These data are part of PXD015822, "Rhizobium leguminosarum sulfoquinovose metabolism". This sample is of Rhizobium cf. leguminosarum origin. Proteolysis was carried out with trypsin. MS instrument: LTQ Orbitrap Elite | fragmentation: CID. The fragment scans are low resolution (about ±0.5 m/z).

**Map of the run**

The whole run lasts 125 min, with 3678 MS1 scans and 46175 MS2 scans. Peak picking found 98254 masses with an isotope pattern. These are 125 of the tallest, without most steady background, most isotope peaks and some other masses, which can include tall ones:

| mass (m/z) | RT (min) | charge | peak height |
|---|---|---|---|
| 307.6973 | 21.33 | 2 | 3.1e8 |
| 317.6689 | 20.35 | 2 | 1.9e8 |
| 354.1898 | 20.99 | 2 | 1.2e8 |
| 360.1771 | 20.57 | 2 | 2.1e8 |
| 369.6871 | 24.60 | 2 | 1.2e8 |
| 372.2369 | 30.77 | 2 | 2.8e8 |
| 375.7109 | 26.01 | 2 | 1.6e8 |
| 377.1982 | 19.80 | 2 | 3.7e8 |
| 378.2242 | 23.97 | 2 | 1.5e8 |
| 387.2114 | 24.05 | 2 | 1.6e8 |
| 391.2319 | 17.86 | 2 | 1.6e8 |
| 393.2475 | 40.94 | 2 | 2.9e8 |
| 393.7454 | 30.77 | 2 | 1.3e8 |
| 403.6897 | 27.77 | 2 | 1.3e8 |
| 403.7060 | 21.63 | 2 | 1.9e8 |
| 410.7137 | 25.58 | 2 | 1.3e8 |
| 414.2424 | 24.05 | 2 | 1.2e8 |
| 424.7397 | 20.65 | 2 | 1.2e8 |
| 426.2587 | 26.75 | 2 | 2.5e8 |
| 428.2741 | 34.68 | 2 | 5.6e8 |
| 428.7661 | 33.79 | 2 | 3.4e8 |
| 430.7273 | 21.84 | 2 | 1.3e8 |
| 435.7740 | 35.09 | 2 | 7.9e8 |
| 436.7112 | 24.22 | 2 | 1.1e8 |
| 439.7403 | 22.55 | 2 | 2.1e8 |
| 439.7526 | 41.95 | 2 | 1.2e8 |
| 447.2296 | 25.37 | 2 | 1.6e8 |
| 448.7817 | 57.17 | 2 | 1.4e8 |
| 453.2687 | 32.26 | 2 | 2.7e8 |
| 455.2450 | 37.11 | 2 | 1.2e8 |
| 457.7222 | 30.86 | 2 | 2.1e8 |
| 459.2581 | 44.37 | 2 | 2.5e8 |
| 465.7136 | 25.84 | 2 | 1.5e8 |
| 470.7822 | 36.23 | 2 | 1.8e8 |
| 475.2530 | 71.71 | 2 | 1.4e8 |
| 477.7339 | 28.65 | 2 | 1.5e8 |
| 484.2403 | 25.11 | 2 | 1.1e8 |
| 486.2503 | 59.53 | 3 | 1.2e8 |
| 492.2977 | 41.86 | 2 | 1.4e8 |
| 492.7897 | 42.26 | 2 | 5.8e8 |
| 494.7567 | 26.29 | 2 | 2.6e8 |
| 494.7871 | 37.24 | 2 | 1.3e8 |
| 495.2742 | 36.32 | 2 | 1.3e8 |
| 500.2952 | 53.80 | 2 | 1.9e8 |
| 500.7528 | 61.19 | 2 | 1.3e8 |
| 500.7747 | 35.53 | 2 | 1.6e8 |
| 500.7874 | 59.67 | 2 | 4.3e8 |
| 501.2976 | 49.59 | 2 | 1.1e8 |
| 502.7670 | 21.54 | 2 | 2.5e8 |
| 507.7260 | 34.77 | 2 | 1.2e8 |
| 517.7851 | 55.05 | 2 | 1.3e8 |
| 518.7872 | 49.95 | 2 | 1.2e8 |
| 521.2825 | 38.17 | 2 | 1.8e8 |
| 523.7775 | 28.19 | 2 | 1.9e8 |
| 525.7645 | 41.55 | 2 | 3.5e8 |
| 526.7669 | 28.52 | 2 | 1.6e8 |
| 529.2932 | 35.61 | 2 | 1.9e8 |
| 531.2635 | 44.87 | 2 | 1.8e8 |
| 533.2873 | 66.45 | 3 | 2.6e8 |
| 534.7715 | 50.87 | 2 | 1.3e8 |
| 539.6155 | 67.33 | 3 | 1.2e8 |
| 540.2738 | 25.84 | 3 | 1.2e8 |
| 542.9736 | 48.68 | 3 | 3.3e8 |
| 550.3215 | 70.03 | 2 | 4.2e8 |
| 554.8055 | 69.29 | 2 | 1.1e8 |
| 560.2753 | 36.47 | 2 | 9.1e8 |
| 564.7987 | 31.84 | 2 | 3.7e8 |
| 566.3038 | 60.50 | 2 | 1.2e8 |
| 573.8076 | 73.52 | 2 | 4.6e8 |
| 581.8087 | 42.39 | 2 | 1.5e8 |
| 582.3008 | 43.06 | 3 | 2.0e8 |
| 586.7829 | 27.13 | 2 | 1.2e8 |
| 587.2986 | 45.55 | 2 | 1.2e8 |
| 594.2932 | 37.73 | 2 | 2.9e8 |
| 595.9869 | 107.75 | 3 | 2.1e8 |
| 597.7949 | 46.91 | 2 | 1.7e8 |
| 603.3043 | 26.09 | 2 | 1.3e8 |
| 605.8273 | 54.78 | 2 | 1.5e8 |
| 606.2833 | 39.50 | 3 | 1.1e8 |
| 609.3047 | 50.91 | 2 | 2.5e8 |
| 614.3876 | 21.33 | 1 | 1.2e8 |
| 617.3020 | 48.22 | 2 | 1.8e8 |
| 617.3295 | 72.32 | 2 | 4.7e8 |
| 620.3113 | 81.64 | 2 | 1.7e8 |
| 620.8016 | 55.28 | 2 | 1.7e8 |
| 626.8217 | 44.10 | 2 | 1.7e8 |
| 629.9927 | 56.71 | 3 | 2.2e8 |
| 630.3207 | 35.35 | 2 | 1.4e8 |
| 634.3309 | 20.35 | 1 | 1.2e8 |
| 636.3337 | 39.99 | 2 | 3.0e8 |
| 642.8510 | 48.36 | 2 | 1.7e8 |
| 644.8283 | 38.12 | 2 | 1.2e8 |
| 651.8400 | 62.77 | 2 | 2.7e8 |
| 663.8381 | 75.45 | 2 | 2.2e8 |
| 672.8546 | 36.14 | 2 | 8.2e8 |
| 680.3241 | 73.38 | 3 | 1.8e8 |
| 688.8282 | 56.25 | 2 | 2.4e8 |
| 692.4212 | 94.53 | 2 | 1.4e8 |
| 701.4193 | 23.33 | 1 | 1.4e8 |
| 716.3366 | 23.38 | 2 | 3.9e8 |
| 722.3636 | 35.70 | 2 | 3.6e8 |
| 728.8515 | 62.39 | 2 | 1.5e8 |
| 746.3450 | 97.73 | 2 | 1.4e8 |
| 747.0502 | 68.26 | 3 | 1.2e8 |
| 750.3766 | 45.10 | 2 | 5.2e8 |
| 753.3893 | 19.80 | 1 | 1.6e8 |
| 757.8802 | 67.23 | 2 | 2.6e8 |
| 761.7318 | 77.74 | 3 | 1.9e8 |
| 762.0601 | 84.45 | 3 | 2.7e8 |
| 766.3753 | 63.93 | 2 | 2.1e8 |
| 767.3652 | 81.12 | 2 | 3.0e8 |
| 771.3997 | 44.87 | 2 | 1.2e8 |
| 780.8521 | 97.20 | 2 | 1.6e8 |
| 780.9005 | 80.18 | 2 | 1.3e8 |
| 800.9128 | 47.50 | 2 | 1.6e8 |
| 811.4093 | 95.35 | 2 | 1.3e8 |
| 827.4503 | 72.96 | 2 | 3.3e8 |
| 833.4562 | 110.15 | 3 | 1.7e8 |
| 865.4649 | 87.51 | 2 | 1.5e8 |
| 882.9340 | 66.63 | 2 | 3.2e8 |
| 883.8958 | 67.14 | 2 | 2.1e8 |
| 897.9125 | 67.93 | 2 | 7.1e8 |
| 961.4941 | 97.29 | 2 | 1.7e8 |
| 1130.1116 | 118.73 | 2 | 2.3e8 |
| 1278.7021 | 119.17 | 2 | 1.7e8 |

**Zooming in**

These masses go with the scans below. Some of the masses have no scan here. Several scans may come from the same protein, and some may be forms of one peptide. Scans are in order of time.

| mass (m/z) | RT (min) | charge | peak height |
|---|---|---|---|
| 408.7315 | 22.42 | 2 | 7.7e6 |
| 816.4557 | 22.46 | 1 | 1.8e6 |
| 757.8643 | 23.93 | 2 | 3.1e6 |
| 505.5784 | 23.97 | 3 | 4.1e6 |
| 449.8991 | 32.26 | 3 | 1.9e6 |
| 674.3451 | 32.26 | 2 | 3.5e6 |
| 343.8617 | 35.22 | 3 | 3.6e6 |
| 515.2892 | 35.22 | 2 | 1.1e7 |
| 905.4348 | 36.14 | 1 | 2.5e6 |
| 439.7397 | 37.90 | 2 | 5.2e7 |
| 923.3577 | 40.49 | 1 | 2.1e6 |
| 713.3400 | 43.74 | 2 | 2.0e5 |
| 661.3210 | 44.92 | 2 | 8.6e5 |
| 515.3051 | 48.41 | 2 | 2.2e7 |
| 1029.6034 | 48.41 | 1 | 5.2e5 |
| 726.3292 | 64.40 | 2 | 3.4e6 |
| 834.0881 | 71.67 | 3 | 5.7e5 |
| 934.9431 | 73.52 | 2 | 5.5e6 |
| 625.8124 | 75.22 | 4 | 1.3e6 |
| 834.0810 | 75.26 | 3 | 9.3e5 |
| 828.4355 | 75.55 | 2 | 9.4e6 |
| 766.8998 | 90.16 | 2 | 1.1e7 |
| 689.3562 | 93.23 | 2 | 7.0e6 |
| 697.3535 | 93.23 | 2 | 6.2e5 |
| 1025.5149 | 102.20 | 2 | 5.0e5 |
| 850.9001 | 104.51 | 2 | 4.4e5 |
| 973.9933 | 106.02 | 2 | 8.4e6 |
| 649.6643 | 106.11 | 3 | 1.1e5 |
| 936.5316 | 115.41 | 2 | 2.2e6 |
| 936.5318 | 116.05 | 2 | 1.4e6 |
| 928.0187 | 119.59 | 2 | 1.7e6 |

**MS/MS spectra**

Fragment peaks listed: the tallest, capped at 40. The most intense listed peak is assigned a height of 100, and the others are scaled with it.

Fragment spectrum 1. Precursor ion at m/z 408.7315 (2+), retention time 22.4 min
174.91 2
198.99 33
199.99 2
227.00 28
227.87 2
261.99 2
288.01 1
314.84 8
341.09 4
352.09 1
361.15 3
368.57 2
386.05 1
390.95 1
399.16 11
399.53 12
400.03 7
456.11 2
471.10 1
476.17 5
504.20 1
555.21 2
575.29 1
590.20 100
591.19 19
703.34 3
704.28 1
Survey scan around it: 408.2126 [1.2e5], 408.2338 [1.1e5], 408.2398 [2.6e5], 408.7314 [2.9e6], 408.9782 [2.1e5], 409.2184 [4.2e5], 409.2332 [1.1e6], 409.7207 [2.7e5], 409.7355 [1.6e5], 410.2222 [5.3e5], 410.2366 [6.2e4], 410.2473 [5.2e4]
Assigned peaks: 174.91 is y1; 261.99 is y2; 361.15 is y3; 476.17 is y4; 590.20 is y5; 703.34 is y6; 227.00 is b2; 341.09 is b3; 456.11 is b4; 555.21 is b5; 198.99 is a2; 399.53 is precursor-H2O++; 591.19 is y5 13C; 704.28 is y6 13C
Rank 1: LINDVSR - confident

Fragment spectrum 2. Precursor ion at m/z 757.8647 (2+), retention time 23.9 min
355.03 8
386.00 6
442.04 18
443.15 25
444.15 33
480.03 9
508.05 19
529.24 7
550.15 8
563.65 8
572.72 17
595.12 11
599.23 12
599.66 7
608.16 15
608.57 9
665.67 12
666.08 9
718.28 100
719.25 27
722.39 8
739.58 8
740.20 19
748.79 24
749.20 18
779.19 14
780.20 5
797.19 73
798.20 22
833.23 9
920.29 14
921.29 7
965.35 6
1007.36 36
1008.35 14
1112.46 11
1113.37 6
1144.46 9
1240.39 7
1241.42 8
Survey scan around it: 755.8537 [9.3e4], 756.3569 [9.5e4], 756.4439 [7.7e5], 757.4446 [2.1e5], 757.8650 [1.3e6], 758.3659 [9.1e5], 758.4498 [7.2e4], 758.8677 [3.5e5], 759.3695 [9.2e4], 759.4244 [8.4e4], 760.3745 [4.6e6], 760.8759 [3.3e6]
Assigned peaks: 550.15 is y4; 718.28 is y6; 833.23 is y7; 920.29 is y8; 1007.36 is y9; 1144.46 is y10; 572.72 is y10++; 608.16 is y11++; 665.67 is y12++; 722.39 is y13++; 508.05 is b5; 595.12 is b6; 797.19 is b8; 965.35 is b10; 1112.46 is b11; 1240.39 is b12; 386.00 is y3-NH3; 563.65 is y10-H2O++; 599.23 is y11-H2O++; 779.19 is b8-H2O; 748.79 is precursor-H2O++; 719.25 is y6 13C; 798.20 is b8 13C; 921.29 is y8 13C; 1008.35 is y9 13C; 1113.37 is b11 13C
Rank 1: ALDAHSSDPAFQQK - confident

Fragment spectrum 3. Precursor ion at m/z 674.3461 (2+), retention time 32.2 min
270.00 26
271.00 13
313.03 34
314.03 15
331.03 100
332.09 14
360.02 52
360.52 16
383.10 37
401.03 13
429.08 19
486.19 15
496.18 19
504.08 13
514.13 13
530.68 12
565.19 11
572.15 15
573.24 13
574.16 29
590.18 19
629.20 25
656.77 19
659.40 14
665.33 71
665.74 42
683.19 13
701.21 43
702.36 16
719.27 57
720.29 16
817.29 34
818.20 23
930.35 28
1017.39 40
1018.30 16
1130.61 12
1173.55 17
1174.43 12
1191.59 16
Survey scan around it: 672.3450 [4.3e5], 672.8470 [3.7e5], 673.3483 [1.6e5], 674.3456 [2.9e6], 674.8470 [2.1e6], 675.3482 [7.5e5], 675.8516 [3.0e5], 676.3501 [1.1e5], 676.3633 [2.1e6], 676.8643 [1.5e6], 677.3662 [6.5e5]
Assigned peaks: 331.03 is y2; 590.18 is y5; 719.27 is y6; 360.02 is y6++; 530.68 is y9++; 574.16 is y10++; 401.03 is b4; 514.13 is b5; 629.20 is b6; 1017.39 is b10; 1173.55 is b11; 313.03 is y2-H2O; 429.08 is y3-NH3; 572.15 is y5-H2O; 930.35 is y8-NH3; 565.19 is y10-H2O++; 270.00 is b3-H2O; 383.10 is b4-H2O; 496.18 is b5-H2O; 486.19 is a5 or y4-NH3; 665.33 is precursor-H2O++; 720.29 is y6 13C; 1018.30 is b10 13C; 1174.43 is b11 13C
Rank 1: SISLIDESGDRR - confident

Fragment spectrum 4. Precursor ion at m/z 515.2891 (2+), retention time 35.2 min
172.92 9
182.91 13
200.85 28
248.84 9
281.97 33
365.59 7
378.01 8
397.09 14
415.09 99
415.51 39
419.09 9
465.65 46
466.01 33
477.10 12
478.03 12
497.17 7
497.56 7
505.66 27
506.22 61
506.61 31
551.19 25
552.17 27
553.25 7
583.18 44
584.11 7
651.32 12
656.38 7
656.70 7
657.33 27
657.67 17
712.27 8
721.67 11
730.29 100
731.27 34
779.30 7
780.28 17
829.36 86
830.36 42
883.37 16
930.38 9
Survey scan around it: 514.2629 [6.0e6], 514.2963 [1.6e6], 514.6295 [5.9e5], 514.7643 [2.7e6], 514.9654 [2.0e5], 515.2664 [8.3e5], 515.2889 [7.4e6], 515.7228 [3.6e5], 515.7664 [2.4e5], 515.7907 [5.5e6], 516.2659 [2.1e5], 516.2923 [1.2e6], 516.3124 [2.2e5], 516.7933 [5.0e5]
Assigned peaks: 397.09 is y3; 583.18 is y5; 730.29 is y6; 365.59 is y6++; 829.36 is y7; 415.09 is y7++; 930.38 is y8; 465.65 is y8++; 883.37 is b8; 712.27 is y6-H2O; 182.91 is b2-H2O; 172.92 is a2; 506.22 is precursor-H2O++; 584.11 is y5 13C; 731.27 is y6 13C; 830.36 is y7 13C
Rank 1: VTVFADLHK - confident

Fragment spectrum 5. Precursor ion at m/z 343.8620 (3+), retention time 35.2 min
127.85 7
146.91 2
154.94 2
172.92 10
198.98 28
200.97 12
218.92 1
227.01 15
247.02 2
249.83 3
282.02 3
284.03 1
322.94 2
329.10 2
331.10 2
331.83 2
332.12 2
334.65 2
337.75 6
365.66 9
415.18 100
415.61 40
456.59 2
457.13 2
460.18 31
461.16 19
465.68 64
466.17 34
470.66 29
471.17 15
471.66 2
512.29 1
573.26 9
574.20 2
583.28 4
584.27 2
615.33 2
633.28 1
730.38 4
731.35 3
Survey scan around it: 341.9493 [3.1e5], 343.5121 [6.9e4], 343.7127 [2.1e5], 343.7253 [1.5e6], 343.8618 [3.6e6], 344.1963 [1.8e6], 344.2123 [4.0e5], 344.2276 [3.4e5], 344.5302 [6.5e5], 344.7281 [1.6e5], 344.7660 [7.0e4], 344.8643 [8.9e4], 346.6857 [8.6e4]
The same neutral mass as scan 4, at another charge and at about the same time. Shared peaks include scan 4's y5, y6, y6++, y7++ and y8++.
Assigned peaks: 146.91 is y1; 198.98 is y3++; 583.28 is y5; 730.38 is y6; 365.66 is y6++; 415.18 is y7++; 465.68 is y8++; 200.97 is b2; 633.28 is b6; 282.02 is b3-H2O; 615.33 is b6-H2O; 172.92 is a2; 584.27 is y5 13C
Rank 1: VTVFADLHK - confident

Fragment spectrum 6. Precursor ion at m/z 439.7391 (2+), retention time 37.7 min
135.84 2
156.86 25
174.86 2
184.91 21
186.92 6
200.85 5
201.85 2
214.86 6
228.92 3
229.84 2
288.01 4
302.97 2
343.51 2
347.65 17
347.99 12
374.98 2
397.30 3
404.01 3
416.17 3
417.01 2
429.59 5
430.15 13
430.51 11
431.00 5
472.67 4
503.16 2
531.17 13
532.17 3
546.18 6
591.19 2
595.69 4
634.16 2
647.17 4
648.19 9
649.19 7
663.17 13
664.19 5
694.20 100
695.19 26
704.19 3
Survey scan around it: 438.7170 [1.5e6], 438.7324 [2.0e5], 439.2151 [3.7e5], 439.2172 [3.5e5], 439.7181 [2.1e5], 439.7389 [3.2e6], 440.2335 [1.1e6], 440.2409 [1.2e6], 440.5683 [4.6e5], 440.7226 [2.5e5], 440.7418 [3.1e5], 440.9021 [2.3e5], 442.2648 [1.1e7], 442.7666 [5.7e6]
Assigned peaks: 174.86 is y1; 288.01 is y2; 416.17 is y3; 531.17 is y4; 694.20 is y5; 347.65 is y5++; 184.91 is b2; 347.99 is b3; 591.19 is b5; 704.19 is b6; 156.86 is y1-H2O or a2; 430.51 is precursor-H2O++; 135.84 is Imm-Y; 532.17 is y4 13C; 695.19 is y5 13C
Rank 1: AIYDQLR - tentative; ALYDQIR - tentative

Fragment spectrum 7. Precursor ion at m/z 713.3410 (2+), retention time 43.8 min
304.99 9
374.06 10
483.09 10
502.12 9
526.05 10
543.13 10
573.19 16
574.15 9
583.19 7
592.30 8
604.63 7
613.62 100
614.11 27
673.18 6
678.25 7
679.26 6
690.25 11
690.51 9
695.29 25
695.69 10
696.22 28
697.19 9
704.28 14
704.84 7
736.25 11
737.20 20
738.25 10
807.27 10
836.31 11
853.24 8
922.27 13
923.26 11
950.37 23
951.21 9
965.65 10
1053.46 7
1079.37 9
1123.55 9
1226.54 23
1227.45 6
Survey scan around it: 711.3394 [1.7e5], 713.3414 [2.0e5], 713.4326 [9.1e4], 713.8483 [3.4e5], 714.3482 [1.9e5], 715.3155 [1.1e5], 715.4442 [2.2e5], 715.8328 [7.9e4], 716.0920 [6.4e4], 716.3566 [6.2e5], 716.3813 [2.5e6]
Assigned peaks: 374.06 is y3; 502.12 is y4; 573.19 is y5; 736.25 is y6; 807.27 is y7; 922.27 is y8; 690.25 is b7; 853.24 is b8; 1123.55 is b11; 673.18 is b7-NH3; 704.28 is precursor-H2O++
Rank 1: VAADFDAYAQAQR - confident

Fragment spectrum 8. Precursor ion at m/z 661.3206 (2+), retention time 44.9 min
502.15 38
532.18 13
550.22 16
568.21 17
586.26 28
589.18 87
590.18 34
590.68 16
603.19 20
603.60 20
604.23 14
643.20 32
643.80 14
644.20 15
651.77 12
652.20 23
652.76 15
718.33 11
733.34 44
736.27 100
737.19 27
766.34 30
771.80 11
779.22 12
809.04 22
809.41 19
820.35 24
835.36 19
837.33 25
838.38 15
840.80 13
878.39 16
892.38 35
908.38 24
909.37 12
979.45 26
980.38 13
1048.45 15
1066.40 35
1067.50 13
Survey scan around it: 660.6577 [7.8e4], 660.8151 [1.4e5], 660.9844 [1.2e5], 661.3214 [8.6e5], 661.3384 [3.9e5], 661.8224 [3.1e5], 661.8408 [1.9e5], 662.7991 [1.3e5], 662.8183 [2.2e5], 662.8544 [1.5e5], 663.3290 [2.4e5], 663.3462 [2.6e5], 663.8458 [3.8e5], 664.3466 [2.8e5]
Assigned peaks: 502.15 is y4; 589.18 is y5; 736.27 is y6; 835.36 is y7; 892.38 is y8; 979.45 is y9; 1066.40 is y10; 586.26 is b7; 733.34 is b8; 820.35 is b9; 1048.45 is y10-H2O; 568.21 is b7-H2O; 652.20 is precursor-H2O++; 590.18 is y5 13C; 737.19 is y6 13C; 980.38 is y9 13C; 1067.50 is y10 13C
Rank 1: AAISSGVFSPDDR - confident

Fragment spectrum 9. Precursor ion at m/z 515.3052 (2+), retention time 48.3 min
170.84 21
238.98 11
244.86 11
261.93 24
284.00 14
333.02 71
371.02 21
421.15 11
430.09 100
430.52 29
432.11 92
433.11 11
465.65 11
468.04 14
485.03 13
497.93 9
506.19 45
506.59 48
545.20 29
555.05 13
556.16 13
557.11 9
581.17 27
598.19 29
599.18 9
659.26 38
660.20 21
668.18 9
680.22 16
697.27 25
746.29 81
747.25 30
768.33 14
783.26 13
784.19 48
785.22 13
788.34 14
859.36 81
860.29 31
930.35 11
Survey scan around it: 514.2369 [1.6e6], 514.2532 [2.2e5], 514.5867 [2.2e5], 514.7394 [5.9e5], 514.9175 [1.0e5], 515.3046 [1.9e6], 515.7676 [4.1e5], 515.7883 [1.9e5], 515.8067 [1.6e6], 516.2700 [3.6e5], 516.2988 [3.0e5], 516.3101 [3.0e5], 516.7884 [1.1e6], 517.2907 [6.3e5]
Assigned peaks: 261.93 is y2; 333.02 is y3; 432.11 is y4; 545.20 is y5; 659.26 is y6; 746.29 is y7; 859.36 is y8; 430.09 is y8++; 930.35 is y9; 465.65 is y9++; 170.84 is b2; 284.00 is b3; 371.02 is b4; 485.03 is b5; 598.19 is b6; 697.27 is b7; 768.33 is b8; 468.04 is b5-NH3; 581.17 is b6-NH3; 680.22 is b7-NH3; 506.59 is precursor-H2O++; 433.11 is y4 13C; 599.18 is b6 13C; 660.20 is y6 13C; 747.25 is y7 13C; 860.29 is y8 13C
Rank 1: VALSNLVASR - confident

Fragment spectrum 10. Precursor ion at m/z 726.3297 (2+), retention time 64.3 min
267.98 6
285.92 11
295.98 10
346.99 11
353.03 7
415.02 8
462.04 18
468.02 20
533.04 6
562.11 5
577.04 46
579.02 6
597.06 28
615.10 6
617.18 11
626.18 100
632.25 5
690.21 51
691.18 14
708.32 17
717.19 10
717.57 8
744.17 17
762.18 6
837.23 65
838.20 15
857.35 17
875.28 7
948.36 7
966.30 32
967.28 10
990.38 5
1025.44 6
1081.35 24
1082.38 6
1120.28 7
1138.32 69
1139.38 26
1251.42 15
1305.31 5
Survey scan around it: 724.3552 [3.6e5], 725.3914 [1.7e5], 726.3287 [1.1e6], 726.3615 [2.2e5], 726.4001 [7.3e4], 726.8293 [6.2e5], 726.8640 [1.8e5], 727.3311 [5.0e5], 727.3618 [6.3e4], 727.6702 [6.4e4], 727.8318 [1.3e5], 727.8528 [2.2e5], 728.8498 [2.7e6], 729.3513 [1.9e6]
Assigned peaks: 346.99 is y3; 462.04 is y4; 577.04 is y5; 690.21 is y6; 837.23 is y7; 966.30 is y8; 1081.35 is y9; 1138.32 is y10; 1251.42 is y11; 626.18 is y11++; 615.10 is b6; 762.18 is b7; 875.28 is b8; 990.38 is b9; 1305.31 is b12; 948.36 is y8-H2O; 1120.28 is y10-H2O; 617.18 is y11-H2O++; 295.98 is b3-H2O; 353.03 is b4-H2O; 468.02 is b5-H2O; 597.06 is b6-H2O; 744.17 is b7-H2O; 857.35 is b8-H2O; 285.92 is a3; 717.19 is precursor-H2O++; 691.18 is y6 13C; 838.20 is y7 13C; 967.28 is y8 13C; 1082.38 is y9 13C; 1139.38 is y10 13C
Rank 1: EAIGDEFLDDAEK - confident

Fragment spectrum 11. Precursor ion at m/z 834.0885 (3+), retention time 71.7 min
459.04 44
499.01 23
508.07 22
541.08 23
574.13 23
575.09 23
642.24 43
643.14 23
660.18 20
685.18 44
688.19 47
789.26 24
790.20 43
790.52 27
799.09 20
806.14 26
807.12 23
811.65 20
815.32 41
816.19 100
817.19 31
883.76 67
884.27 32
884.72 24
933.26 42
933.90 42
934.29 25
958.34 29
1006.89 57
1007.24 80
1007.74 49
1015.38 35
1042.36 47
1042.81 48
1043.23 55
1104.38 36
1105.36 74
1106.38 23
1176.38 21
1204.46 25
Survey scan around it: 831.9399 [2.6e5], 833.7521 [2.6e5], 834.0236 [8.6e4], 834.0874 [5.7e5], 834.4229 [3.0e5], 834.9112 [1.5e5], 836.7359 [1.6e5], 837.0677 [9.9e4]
Assigned peaks: 1015.38 is y9; 811.65 is y15++; 883.76 is y17++; 933.90 is y18++; 1007.24 is y19++; 1042.81 is y20++; 508.07 is y9++ or b10++; 790.20 is b8 or y23+++
Rank 1: MGNLAFVGSHSINGVSALHTDLMK via the M+1 peak - fairly confident

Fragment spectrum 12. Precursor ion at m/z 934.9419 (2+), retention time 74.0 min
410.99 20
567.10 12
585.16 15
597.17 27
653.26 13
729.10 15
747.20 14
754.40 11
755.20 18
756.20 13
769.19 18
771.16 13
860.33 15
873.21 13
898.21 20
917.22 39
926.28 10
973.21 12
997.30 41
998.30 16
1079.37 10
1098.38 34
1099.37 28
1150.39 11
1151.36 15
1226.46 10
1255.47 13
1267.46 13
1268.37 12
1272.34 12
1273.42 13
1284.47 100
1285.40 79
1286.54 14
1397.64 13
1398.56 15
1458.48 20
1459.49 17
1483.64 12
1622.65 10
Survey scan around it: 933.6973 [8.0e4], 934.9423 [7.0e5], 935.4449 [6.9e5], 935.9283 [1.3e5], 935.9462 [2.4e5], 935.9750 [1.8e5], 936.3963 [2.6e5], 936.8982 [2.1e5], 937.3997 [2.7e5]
Assigned peaks: 410.99 is y3; 597.17 is y4; 755.20 is y6; 997.30 is y8; 1098.38 is y9; 1284.47 is y10; 1397.64 is y11; 585.16 is b5; 771.16 is b6; 1272.34 is b11; 1458.48 is b12; 1267.46 is y10-NH3; 754.40 is y12-H2O++; 1622.65 is y13-H2O; 567.10 is b5-H2O; 1255.47 is b11-NH3; 998.30 is y8 13C; 1099.37 is y9 13C; 1268.37 is y10-NH3 13C; 1285.40 is y10 13C; 1459.49 is b12 13C
Rank 1: EVDQIWTNQSAWYTK - confident

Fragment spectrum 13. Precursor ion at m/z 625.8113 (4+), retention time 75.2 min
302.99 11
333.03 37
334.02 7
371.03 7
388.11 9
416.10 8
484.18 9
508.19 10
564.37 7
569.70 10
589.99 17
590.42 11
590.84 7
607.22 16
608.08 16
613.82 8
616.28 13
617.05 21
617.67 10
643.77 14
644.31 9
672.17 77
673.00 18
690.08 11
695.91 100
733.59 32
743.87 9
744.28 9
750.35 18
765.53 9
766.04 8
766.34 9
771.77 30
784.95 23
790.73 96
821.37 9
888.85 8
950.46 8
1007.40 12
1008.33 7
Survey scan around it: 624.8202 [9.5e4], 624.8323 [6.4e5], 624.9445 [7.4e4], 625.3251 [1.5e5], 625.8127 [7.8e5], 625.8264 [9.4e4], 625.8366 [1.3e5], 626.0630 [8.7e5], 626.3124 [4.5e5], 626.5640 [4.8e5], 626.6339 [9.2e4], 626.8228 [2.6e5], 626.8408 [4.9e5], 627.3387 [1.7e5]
Assigned peaks: 607.22 is y5; 643.77 is y12++; 1007.40 is y19++; 672.17 is y19+++; 695.91 is y20+++; 771.77 is y22+++; 790.73 is y23+++; 302.99 is b3; 416.10 is b4; 616.28 is b6-H2O; 508.19 is b10++ or y9++; 590.42 is y5-NH3 or y17+++; 733.59 is y21+++ or b7; 744.28 is y6 or y14++
Rank 1: MGNLAFVGSHSIN[Deamidated]GVSALHTDLMK - leaning

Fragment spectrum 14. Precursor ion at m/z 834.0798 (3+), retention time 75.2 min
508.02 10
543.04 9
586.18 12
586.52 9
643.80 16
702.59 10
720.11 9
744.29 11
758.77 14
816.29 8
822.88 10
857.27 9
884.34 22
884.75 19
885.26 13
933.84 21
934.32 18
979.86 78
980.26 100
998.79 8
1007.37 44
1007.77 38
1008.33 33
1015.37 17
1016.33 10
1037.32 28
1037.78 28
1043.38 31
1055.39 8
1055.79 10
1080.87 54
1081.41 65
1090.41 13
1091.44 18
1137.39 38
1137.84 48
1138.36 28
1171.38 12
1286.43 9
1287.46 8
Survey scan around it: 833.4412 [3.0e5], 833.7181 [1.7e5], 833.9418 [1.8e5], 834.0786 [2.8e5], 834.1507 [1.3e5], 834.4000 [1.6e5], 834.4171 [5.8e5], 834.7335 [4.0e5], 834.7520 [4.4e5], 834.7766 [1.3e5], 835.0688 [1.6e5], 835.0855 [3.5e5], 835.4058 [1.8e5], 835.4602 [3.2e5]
Assigned peaks: 744.29 is y6; 857.27 is y7; 1015.37 is y9; 1171.38 is y11; 586.52 is y11++; 643.80 is y12++; 884.34 is y17++; 933.84 is y18++; 1007.37 is y19++; 1043.38 is y20++; 508.02 is b10++; 822.88 is b17++; 1055.79 is b21++; 1016.33 is y9 13C
Rank 1: MGNLAFVGSHSIN[Deamidated]GVSALHTDLMK - fairly confident

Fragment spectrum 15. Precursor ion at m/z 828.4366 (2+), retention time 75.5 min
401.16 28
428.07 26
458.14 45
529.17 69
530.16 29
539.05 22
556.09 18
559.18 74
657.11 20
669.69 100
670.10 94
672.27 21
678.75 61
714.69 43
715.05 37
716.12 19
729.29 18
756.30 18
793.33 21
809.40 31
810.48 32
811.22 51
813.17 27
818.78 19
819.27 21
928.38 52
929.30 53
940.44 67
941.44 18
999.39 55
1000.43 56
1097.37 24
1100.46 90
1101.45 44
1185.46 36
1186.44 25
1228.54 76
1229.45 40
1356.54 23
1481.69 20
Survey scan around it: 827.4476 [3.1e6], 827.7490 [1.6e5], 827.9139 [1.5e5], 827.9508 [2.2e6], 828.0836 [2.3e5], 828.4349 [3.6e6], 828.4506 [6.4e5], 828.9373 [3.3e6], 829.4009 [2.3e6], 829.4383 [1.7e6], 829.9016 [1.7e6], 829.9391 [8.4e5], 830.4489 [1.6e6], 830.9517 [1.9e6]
Assigned peaks: 401.16 is y3; 458.14 is y4; 559.18 is y5; 672.27 is y6; 729.29 is y7; 940.44 is y9; 1100.46 is y10; 1228.54 is y11; 1356.54 is y12; 678.75 is y12++; 428.07 is b3; 556.09 is b4; 1097.37 is b9; 1481.69 is b13; 539.05 is b4-NH3; 813.17 is b6-NH3; 819.27 is precursor-H2O++; 941.44 is y9 13C; 1101.45 is y10 13C; 1229.45 is y11 13C
Rank 1: WLQQC[Carbamidomethyl]NPGLTGLIR - confident

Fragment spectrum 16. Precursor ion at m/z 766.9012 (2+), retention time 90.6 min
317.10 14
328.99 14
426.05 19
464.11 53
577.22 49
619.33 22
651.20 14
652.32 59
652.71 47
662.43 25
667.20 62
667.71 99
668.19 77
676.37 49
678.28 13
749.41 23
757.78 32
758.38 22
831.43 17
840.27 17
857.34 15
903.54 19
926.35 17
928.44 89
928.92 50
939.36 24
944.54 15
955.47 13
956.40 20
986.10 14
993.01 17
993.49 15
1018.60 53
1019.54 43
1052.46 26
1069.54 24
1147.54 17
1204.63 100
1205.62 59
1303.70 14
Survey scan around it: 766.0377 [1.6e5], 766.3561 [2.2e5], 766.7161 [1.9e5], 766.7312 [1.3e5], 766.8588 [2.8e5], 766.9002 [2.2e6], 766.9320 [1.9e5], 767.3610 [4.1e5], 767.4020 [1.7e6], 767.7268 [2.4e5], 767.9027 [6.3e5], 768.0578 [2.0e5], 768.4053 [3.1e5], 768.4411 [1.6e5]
Assigned peaks: 317.10 is y3; 464.11 is y4; 577.22 is y5; 676.37 is y6; 903.54 is y8; 1018.60 is y9; 1147.54 is y10; 1204.63 is y11; 1303.70 is y12; 652.32 is y12++; 328.99 is b3; 857.34 is b8; 956.40 is b9; 1069.54 is b10; 840.27 is b8-NH3; 939.36 is b9-NH3; 1052.46 is b10-NH3; 757.78 is precursor-H2O++; 1019.54 is y9 13C; 1205.62 is y11 13C
Rank 1: DNVGEDNIVIFGLK - confident

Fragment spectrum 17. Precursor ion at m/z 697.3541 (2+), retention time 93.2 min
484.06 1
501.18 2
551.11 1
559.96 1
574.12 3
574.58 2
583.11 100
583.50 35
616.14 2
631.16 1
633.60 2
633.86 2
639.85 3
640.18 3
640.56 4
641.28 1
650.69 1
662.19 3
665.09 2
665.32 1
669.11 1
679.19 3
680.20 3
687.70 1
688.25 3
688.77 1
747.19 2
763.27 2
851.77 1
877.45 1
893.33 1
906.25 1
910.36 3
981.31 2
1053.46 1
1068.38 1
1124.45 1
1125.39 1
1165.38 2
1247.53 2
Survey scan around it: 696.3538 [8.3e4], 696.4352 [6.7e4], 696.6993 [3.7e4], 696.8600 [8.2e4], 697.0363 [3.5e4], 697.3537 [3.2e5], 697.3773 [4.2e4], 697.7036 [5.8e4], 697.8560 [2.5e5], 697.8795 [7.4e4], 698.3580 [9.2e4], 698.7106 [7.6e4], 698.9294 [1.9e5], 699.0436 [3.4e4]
Assigned peaks: 910.36 is y7; 981.31 is y8; 1165.38 is y10; 583.11 is y10++; 640.56 is y11++; 574.12 is y10-H2O++; 688.25 is precursor-H2O++
Rank 1: LDPSAM[Oxidation]FDIQIK - confident

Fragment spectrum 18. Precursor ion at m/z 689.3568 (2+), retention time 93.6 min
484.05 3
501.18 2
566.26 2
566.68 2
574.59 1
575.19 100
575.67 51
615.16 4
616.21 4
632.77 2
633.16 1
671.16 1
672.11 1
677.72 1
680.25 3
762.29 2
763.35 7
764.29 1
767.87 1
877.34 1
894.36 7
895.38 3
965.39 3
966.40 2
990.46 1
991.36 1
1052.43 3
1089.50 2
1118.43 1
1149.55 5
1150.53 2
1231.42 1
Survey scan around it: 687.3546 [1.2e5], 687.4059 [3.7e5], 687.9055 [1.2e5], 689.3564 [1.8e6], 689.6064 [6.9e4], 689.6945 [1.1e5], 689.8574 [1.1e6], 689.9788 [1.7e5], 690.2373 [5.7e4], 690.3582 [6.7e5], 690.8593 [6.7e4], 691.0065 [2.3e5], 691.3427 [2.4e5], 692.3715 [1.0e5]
Against scan 17, the neutral mass is about 15.99 Da lighter. Moved by the same mass, divided by the ion's charge: that scan's y7 to 894.36, y8 to 965.39, y10 to 1149.55, y10++ to 575.19, y11++ to 632.77.
Assigned peaks: 501.18 is y4; 616.21 is y5; 763.35 is y6; 894.36 is y7; 965.39 is y8; 1052.43 is y9; 1149.55 is y10; 575.19 is y10++; 632.77 is y11++; 484.05 is b5; 615.16 is b6; 762.29 is b7; 1118.43 is b10; 566.26 is y10-H2O++; 680.25 is precursor-H2O++; 764.29 is y6 13C; 895.38 is y7 13C; 966.40 is y8 13C; 1150.53 is y10 13C
Rank 1: LDPSAMFDIQIK - confident

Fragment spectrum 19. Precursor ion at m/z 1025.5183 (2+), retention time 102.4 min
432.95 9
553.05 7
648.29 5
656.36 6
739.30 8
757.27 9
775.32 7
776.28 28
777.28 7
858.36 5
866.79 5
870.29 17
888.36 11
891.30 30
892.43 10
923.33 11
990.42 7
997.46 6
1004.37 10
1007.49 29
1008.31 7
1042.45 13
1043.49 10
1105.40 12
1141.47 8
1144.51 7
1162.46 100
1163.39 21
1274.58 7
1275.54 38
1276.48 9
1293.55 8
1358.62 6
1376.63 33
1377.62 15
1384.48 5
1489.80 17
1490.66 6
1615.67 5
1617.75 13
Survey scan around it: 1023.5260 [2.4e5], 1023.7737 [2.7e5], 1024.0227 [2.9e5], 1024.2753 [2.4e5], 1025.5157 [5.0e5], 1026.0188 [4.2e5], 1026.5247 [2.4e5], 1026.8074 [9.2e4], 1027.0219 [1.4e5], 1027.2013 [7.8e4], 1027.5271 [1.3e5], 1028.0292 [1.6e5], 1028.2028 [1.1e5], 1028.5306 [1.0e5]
Assigned peaks: 648.29 is y5; 776.28 is y7; 891.30 is y8; 1004.37 is y9; 1105.40 is y10; 553.05 is y10++; 1162.46 is y11; 1275.54 is y12; 1376.63 is y13; 1489.80 is y14; 1617.75 is y16; 866.79 is y17++; 923.33 is y18++; 432.95 is b4; 775.32 is b8; 888.36 is b9; 1274.58 is b13; 1615.67 is b17; 1144.51 is y11-H2O; 1358.62 is y13-H2O; 656.36 is b7-H2O; 757.27 is b8-H2O; 870.29 is b9-H2O; 1141.47 is b12-H2O; 1384.48 is b15-H2O; 777.28 is y7 13C; 892.43 is y8 13C; 1163.39 is y11 13C; 1276.48 is y12 13C; 1377.62 is y13 13C; 1490.66 is y14 13C
Rank 1: FGLN[Deamidated]GALTIGTLDGANVEMR - fairly confident

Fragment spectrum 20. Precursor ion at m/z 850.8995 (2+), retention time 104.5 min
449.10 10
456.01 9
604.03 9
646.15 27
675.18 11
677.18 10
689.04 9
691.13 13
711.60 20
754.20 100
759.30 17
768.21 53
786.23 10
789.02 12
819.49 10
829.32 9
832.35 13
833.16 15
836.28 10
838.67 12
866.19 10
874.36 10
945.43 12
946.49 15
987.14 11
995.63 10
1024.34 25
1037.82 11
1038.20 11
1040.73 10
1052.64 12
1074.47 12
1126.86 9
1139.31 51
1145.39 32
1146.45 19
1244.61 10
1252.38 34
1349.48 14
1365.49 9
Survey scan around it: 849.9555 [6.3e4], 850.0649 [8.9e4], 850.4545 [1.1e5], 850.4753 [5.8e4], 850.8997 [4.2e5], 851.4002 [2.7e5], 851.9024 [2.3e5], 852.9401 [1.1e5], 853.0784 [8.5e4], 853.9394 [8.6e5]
Assigned peaks: 604.03 is y4; 691.13 is y5; 1024.34 is y8; 1139.31 is y9; 1252.38 is y10; 1365.49 is y11; 449.10 is b4; 677.18 is b6; 1349.48 is b12; 675.18 is b12++; 768.21 is b13++; 836.28 is y6-H2O; 829.32 is b8-H2O
Rank 1: YTALIDGIYSHDWF - confident

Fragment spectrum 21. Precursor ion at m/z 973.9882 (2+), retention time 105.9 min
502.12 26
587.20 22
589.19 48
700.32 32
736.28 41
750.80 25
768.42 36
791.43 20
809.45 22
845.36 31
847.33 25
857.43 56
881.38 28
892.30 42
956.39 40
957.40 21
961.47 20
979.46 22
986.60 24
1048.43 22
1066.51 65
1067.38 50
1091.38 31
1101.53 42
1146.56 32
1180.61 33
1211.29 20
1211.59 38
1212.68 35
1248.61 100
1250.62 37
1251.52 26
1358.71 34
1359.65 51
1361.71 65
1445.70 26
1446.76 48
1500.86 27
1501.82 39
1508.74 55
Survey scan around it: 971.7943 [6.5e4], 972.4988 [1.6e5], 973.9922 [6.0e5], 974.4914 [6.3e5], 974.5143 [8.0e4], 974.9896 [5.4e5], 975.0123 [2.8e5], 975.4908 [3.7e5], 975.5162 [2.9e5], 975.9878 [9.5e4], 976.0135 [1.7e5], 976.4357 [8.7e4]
Compared with scan 8, this peptide measures about 625.34 Da heavier. Recurring here: scan 8's y4, y5, y6, y8, y9 and y10. Shifted by that mass: that scan's b7 to 1211.59 (b13 here), b8 to 1358.71 (b14 here), b9 to 1445.70 (b15 here).
Assigned peaks: 502.12 is y4; 589.19 is y5; 736.28 is y6; 892.30 is y8; 979.46 is y9; 1066.51 is y10; 1250.62 is y12; 768.42 is b8; 881.38 is b9; 1211.59 is b13; 1358.71 is b14; 1445.70 is b15; 961.47 is y9-H2O; 1048.43 is y10-H2O; 1067.38 is y10 13C; 1212.68 is b13 13C; 1251.52 is y12 13C
Rank 1: ELAQALAAISSGVFSPDDR - fairly confident

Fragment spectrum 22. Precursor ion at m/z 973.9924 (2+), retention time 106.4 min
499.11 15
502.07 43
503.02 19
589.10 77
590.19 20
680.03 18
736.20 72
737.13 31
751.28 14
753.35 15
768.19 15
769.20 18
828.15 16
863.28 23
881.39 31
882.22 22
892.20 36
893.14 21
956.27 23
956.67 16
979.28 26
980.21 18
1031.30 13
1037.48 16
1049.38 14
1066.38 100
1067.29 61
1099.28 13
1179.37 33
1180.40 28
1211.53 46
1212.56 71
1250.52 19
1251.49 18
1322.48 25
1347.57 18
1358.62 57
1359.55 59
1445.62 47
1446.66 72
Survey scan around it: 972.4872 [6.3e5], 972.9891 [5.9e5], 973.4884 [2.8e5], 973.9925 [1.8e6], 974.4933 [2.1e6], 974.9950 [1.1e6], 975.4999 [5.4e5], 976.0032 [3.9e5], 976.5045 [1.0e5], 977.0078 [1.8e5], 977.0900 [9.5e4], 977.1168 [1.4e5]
The same precursor as scan 21. The peaks in common include scan 21's b15, y4, y5, y6, y8, y9, y10 and y12.
Assigned peaks: 502.07 is y4; 589.10 is y5; 736.20 is y6; 892.20 is y8; 979.28 is y9; 1066.38 is y10; 1179.37 is y11; 1250.52 is y12; 753.35 is y15++; 768.19 is b8; 881.39 is b9; 1211.53 is b13; 1358.62 is b14; 1445.62 is b15; 1049.38 is y10-NH3; 751.28 is b8-NH3; 863.28 is b9-H2O; 1037.48 is b11-H2O; 503.02 is y4 13C; 737.13 is y6 13C; 882.22 is b9 13C; 893.14 is y8 13C; 980.21 is y9 13C; 1067.29 is y10 13C; 1180.40 is y11 13C; 1251.49 is y12 13C; 1359.55 is b14 13C
Rank 1: ELAQALAAISSGVFSPDDR - confident

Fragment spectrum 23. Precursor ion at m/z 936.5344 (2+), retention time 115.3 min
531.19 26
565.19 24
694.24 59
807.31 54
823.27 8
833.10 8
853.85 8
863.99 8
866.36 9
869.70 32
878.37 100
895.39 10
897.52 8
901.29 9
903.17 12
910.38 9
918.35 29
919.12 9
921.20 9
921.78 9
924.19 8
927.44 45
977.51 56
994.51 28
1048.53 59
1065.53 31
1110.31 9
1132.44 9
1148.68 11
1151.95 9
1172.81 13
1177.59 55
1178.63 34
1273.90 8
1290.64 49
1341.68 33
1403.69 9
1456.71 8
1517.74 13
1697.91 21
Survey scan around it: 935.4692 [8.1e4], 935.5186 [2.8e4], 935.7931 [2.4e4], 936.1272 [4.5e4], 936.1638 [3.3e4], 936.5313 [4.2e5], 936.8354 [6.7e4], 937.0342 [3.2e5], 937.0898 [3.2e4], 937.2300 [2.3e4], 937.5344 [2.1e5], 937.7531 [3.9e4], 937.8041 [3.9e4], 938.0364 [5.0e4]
Assigned peaks: 531.19 is y4; 694.24 is y5; 807.31 is y6; 878.37 is y7; 977.51 is y8; 1048.53 is y9; 1177.59 is y10; 1290.64 is y11; 1403.69 is y12; 1517.74 is y13; 895.39 is b8; 994.51 is b9; 1065.53 is b10; 1341.68 is b12; 1456.71 is b13; 1697.91 is b15; 565.19 is b5-NH3; 927.44 is precursor-H2O++
Rank 1: QLLNIIEAVALYDQIR - confident

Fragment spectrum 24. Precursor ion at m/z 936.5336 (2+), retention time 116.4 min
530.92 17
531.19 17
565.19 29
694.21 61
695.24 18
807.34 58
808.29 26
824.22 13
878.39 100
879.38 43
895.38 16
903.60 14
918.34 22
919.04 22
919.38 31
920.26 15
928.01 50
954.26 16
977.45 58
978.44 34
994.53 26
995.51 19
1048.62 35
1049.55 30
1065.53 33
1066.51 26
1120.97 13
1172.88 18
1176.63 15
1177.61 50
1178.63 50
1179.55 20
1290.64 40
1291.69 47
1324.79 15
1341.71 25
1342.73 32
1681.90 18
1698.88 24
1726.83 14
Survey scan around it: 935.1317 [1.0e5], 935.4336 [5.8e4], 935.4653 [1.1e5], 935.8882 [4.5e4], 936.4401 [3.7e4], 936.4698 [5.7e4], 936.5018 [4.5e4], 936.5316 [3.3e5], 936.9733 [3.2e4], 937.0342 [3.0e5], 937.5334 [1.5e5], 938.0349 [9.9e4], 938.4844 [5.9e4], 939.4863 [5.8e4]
The same precursor as scan 23. The peaks in common include that scan's y4, y5, y6, y7, y8, y9, y10 and y11.
Assigned peaks: 531.19 is y4; 694.21 is y5; 807.34 is y6; 878.39 is y7; 977.45 is y8; 1048.62 is y9; 1177.61 is y10; 1290.64 is y11; 895.38 is b8; 994.53 is b9; 1065.53 is b10; 1178.63 is b11; 1341.71 is b12; 1726.83 is y15-NH3; 565.19 is b5-NH3; 695.24 is y5 13C; 808.29 is y6 13C; 879.38 is y7 13C; 978.44 is y8 13C; 995.51 is b9 13C; 1049.55 is y9 13C; 1066.51 is b10 13C; 1179.55 is b11 13C
Rank 1: QLLNIIEAVALYDQIR - confident

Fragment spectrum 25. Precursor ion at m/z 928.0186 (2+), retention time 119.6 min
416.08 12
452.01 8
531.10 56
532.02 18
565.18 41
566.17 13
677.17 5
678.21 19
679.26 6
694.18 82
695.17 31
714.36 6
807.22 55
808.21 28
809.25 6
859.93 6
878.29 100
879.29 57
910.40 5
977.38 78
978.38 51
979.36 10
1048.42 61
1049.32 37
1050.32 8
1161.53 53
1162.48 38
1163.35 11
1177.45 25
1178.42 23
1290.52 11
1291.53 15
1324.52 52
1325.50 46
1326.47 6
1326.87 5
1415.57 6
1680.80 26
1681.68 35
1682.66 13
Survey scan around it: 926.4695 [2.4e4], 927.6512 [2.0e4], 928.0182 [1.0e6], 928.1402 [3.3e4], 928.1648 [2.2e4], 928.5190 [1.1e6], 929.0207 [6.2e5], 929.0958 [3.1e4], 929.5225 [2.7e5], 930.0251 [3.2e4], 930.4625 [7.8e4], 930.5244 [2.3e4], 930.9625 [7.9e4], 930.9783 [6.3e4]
Against scan 24, the neutral mass is about 17.03 Da lighter. Recurring here: that scan's y4, y5, y6, y8, y9, y10 and y11. Shifted by that mass: scan 24's b11 to 1161.53, b12 to 1324.52.
Assigned peaks: 416.08 is y3; 531.10 is y4; 694.18 is y5; 807.22 is y6; 977.38 is y8; 1048.42 is y9; 1177.45 is y10; 1290.52 is y11; 452.01 is b4; 565.18 is b5; 678.21 is b6; 1161.53 is b11; 1324.52 is b12; 1680.80 is b15; 677.17 is y5-NH3; 878.29 is y7 or b8; 532.02 is y4 13C; 566.17 is b5 13C; 679.26 is b6 13C; 695.17 is y5 13C; 808.21 is y6 13C; 978.38 is y8 13C; 1049.32 is y9 13C; 1162.48 is b11 13C; 1178.42 is y10 13C; 1325.50 is b12 13C
Rank 1: [Gln->pyro-Glu]-QLLNIIEAVALYDQIR - confident

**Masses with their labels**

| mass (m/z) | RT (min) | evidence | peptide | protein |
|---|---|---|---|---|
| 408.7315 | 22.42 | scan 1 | LINDVSR | Alpha-1,4 glucan phosphorylase (A0A7Y2W3V7) |
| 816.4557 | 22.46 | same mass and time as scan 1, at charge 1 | LINDVSR | Alpha-1,4 glucan phosphorylase (A0A7Y2W3V7) |
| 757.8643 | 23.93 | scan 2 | ALDAHSSDPAFQQK | Alpha-1,4 glucan phosphorylase (A0A7Y2W3V7) |
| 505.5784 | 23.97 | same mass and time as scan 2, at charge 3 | ALDAHSSDPAFQQK | Alpha-1,4 glucan phosphorylase (A0A7Y2W3V7) |
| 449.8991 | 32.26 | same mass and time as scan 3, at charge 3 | SISLIDESGDRR | Alpha-1,4 glucan phosphorylase (A0A7Y2W3V7) |
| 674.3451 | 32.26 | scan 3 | SISLIDESGDRR | Alpha-1,4 glucan phosphorylase (A0A7Y2W3V7) |
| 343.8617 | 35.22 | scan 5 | VTVFADLHK | Alpha-1,4 glucan phosphorylase (A0A7Y2W3V7) |
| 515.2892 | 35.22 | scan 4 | VTVFADLHK | Alpha-1,4 glucan phosphorylase (A0A7Y2W3V7) |
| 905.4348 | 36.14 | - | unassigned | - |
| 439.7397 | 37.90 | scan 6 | AIYDQLR (I or L uncertain) | Alpha-1,4 glucan phosphorylase (A0A7Y2W3V7) |
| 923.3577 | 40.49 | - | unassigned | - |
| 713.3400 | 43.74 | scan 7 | VAADFDAYAQAQR | Alpha-1,4 glucan phosphorylase (A0A7Y2W3V7) |
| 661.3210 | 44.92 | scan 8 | AAISSGVFSPDDR | Alpha-1,4 glucan phosphorylase (A0A7Y2W3V7) |
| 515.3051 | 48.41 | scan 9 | VALSNLVASR | Alpha-1,4 glucan phosphorylase (A0A7Y2W3V7) |
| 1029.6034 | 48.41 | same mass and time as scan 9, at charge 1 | VALSNLVASR | Alpha-1,4 glucan phosphorylase (A0A7Y2W3V7) |
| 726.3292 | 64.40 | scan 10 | EAIGDEFLDDAEK | Alpha-1,4 glucan phosphorylase (A0A7Y2W3V7) |
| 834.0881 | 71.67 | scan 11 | MGNLAFVGSHSINGVSALHTDLMK via the M+1 peak | Alpha-1,4 glucan phosphorylase (A0A7Y2W3V7) |
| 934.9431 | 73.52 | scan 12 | EVDQIWTNQSAWYTK | Alpha-1,4 glucan phosphorylase (A0A7Y2W3V7) |
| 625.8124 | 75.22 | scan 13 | MGNLAFVGSHSIN[Deamidated]GVSALHTDLMK (uncertain) | Alpha-1,4 glucan phosphorylase (A0A7Y2W3V7), if the peptide is right |
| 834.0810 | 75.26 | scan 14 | MGNLAFVGSHSIN[Deamidated]GVSALHTDLMK | Alpha-1,4 glucan phosphorylase (A0A7Y2W3V7) |
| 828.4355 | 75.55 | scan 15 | WLQQC[Carbamidomethyl]NPGLTGLIR | Alpha-1,4 glucan phosphorylase (A0A7Y2W3V7) |
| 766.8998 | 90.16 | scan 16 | DNVGEDNIVIFGLK | Alpha-1,4 glucan phosphorylase (A0A7Y2W3V7) |
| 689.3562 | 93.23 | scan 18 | LDPSAMFDIQIK | Alpha-1,4 glucan phosphorylase (A0A7Y2W3V7) |
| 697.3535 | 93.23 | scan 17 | LDPSAM[Oxidation]FDIQIK | Alpha-1,4 glucan phosphorylase (A0A7Y2W3V7) |
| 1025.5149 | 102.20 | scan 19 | FGLN[Deamidated]GALTIGTLDGANVEMR | Alpha-1,4 glucan phosphorylase (A0A7Y2W3V7) |
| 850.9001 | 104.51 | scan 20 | YTALIDGIYSHDWF | Alpha-1,4 glucan phosphorylase (A0A7Y2W3V7) |
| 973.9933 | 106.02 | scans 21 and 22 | ELAQALAAISSGVFSPDDR | Alpha-1,4 glucan phosphorylase (A0A7Y2W3V7) |
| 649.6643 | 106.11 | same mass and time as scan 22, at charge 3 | ELAQALAAISSGVFSPDDR | Alpha-1,4 glucan phosphorylase (A0A7Y2W3V7) |
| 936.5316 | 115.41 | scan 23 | QLLNIIEAVALYDQIR | Alpha-1,4 glucan phosphorylase (A0A7Y2W3V7) |
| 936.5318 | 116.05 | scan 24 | QLLNIIEAVALYDQIR | Alpha-1,4 glucan phosphorylase (A0A7Y2W3V7) |
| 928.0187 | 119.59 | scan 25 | [Gln->pyro-Glu]-QLLNIIEAVALYDQIR | Alpha-1,4 glucan phosphorylase (A0A7Y2W3V7) |

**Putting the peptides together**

- Scans 1, 2, 3, 4, 5, 6, 7, 8, 9, 10, 11, 12, 14, 15, 16, 17, 18, 19, 20, 21, 22, 23, 24 and 25: 18 peptides of Alpha-1,4 glucan phosphorylase (HLI17_04480, A0A7Y2W3V7, Rhizobium laguerreae). These scans cover residues 419-430, 433-465, 483-509, 512-525, 535-544, 549-560, 568-583, 614-620, 673-706, 729-747, 750-763 and 765-792 of its 820 residues. Scan 13 may belong here too.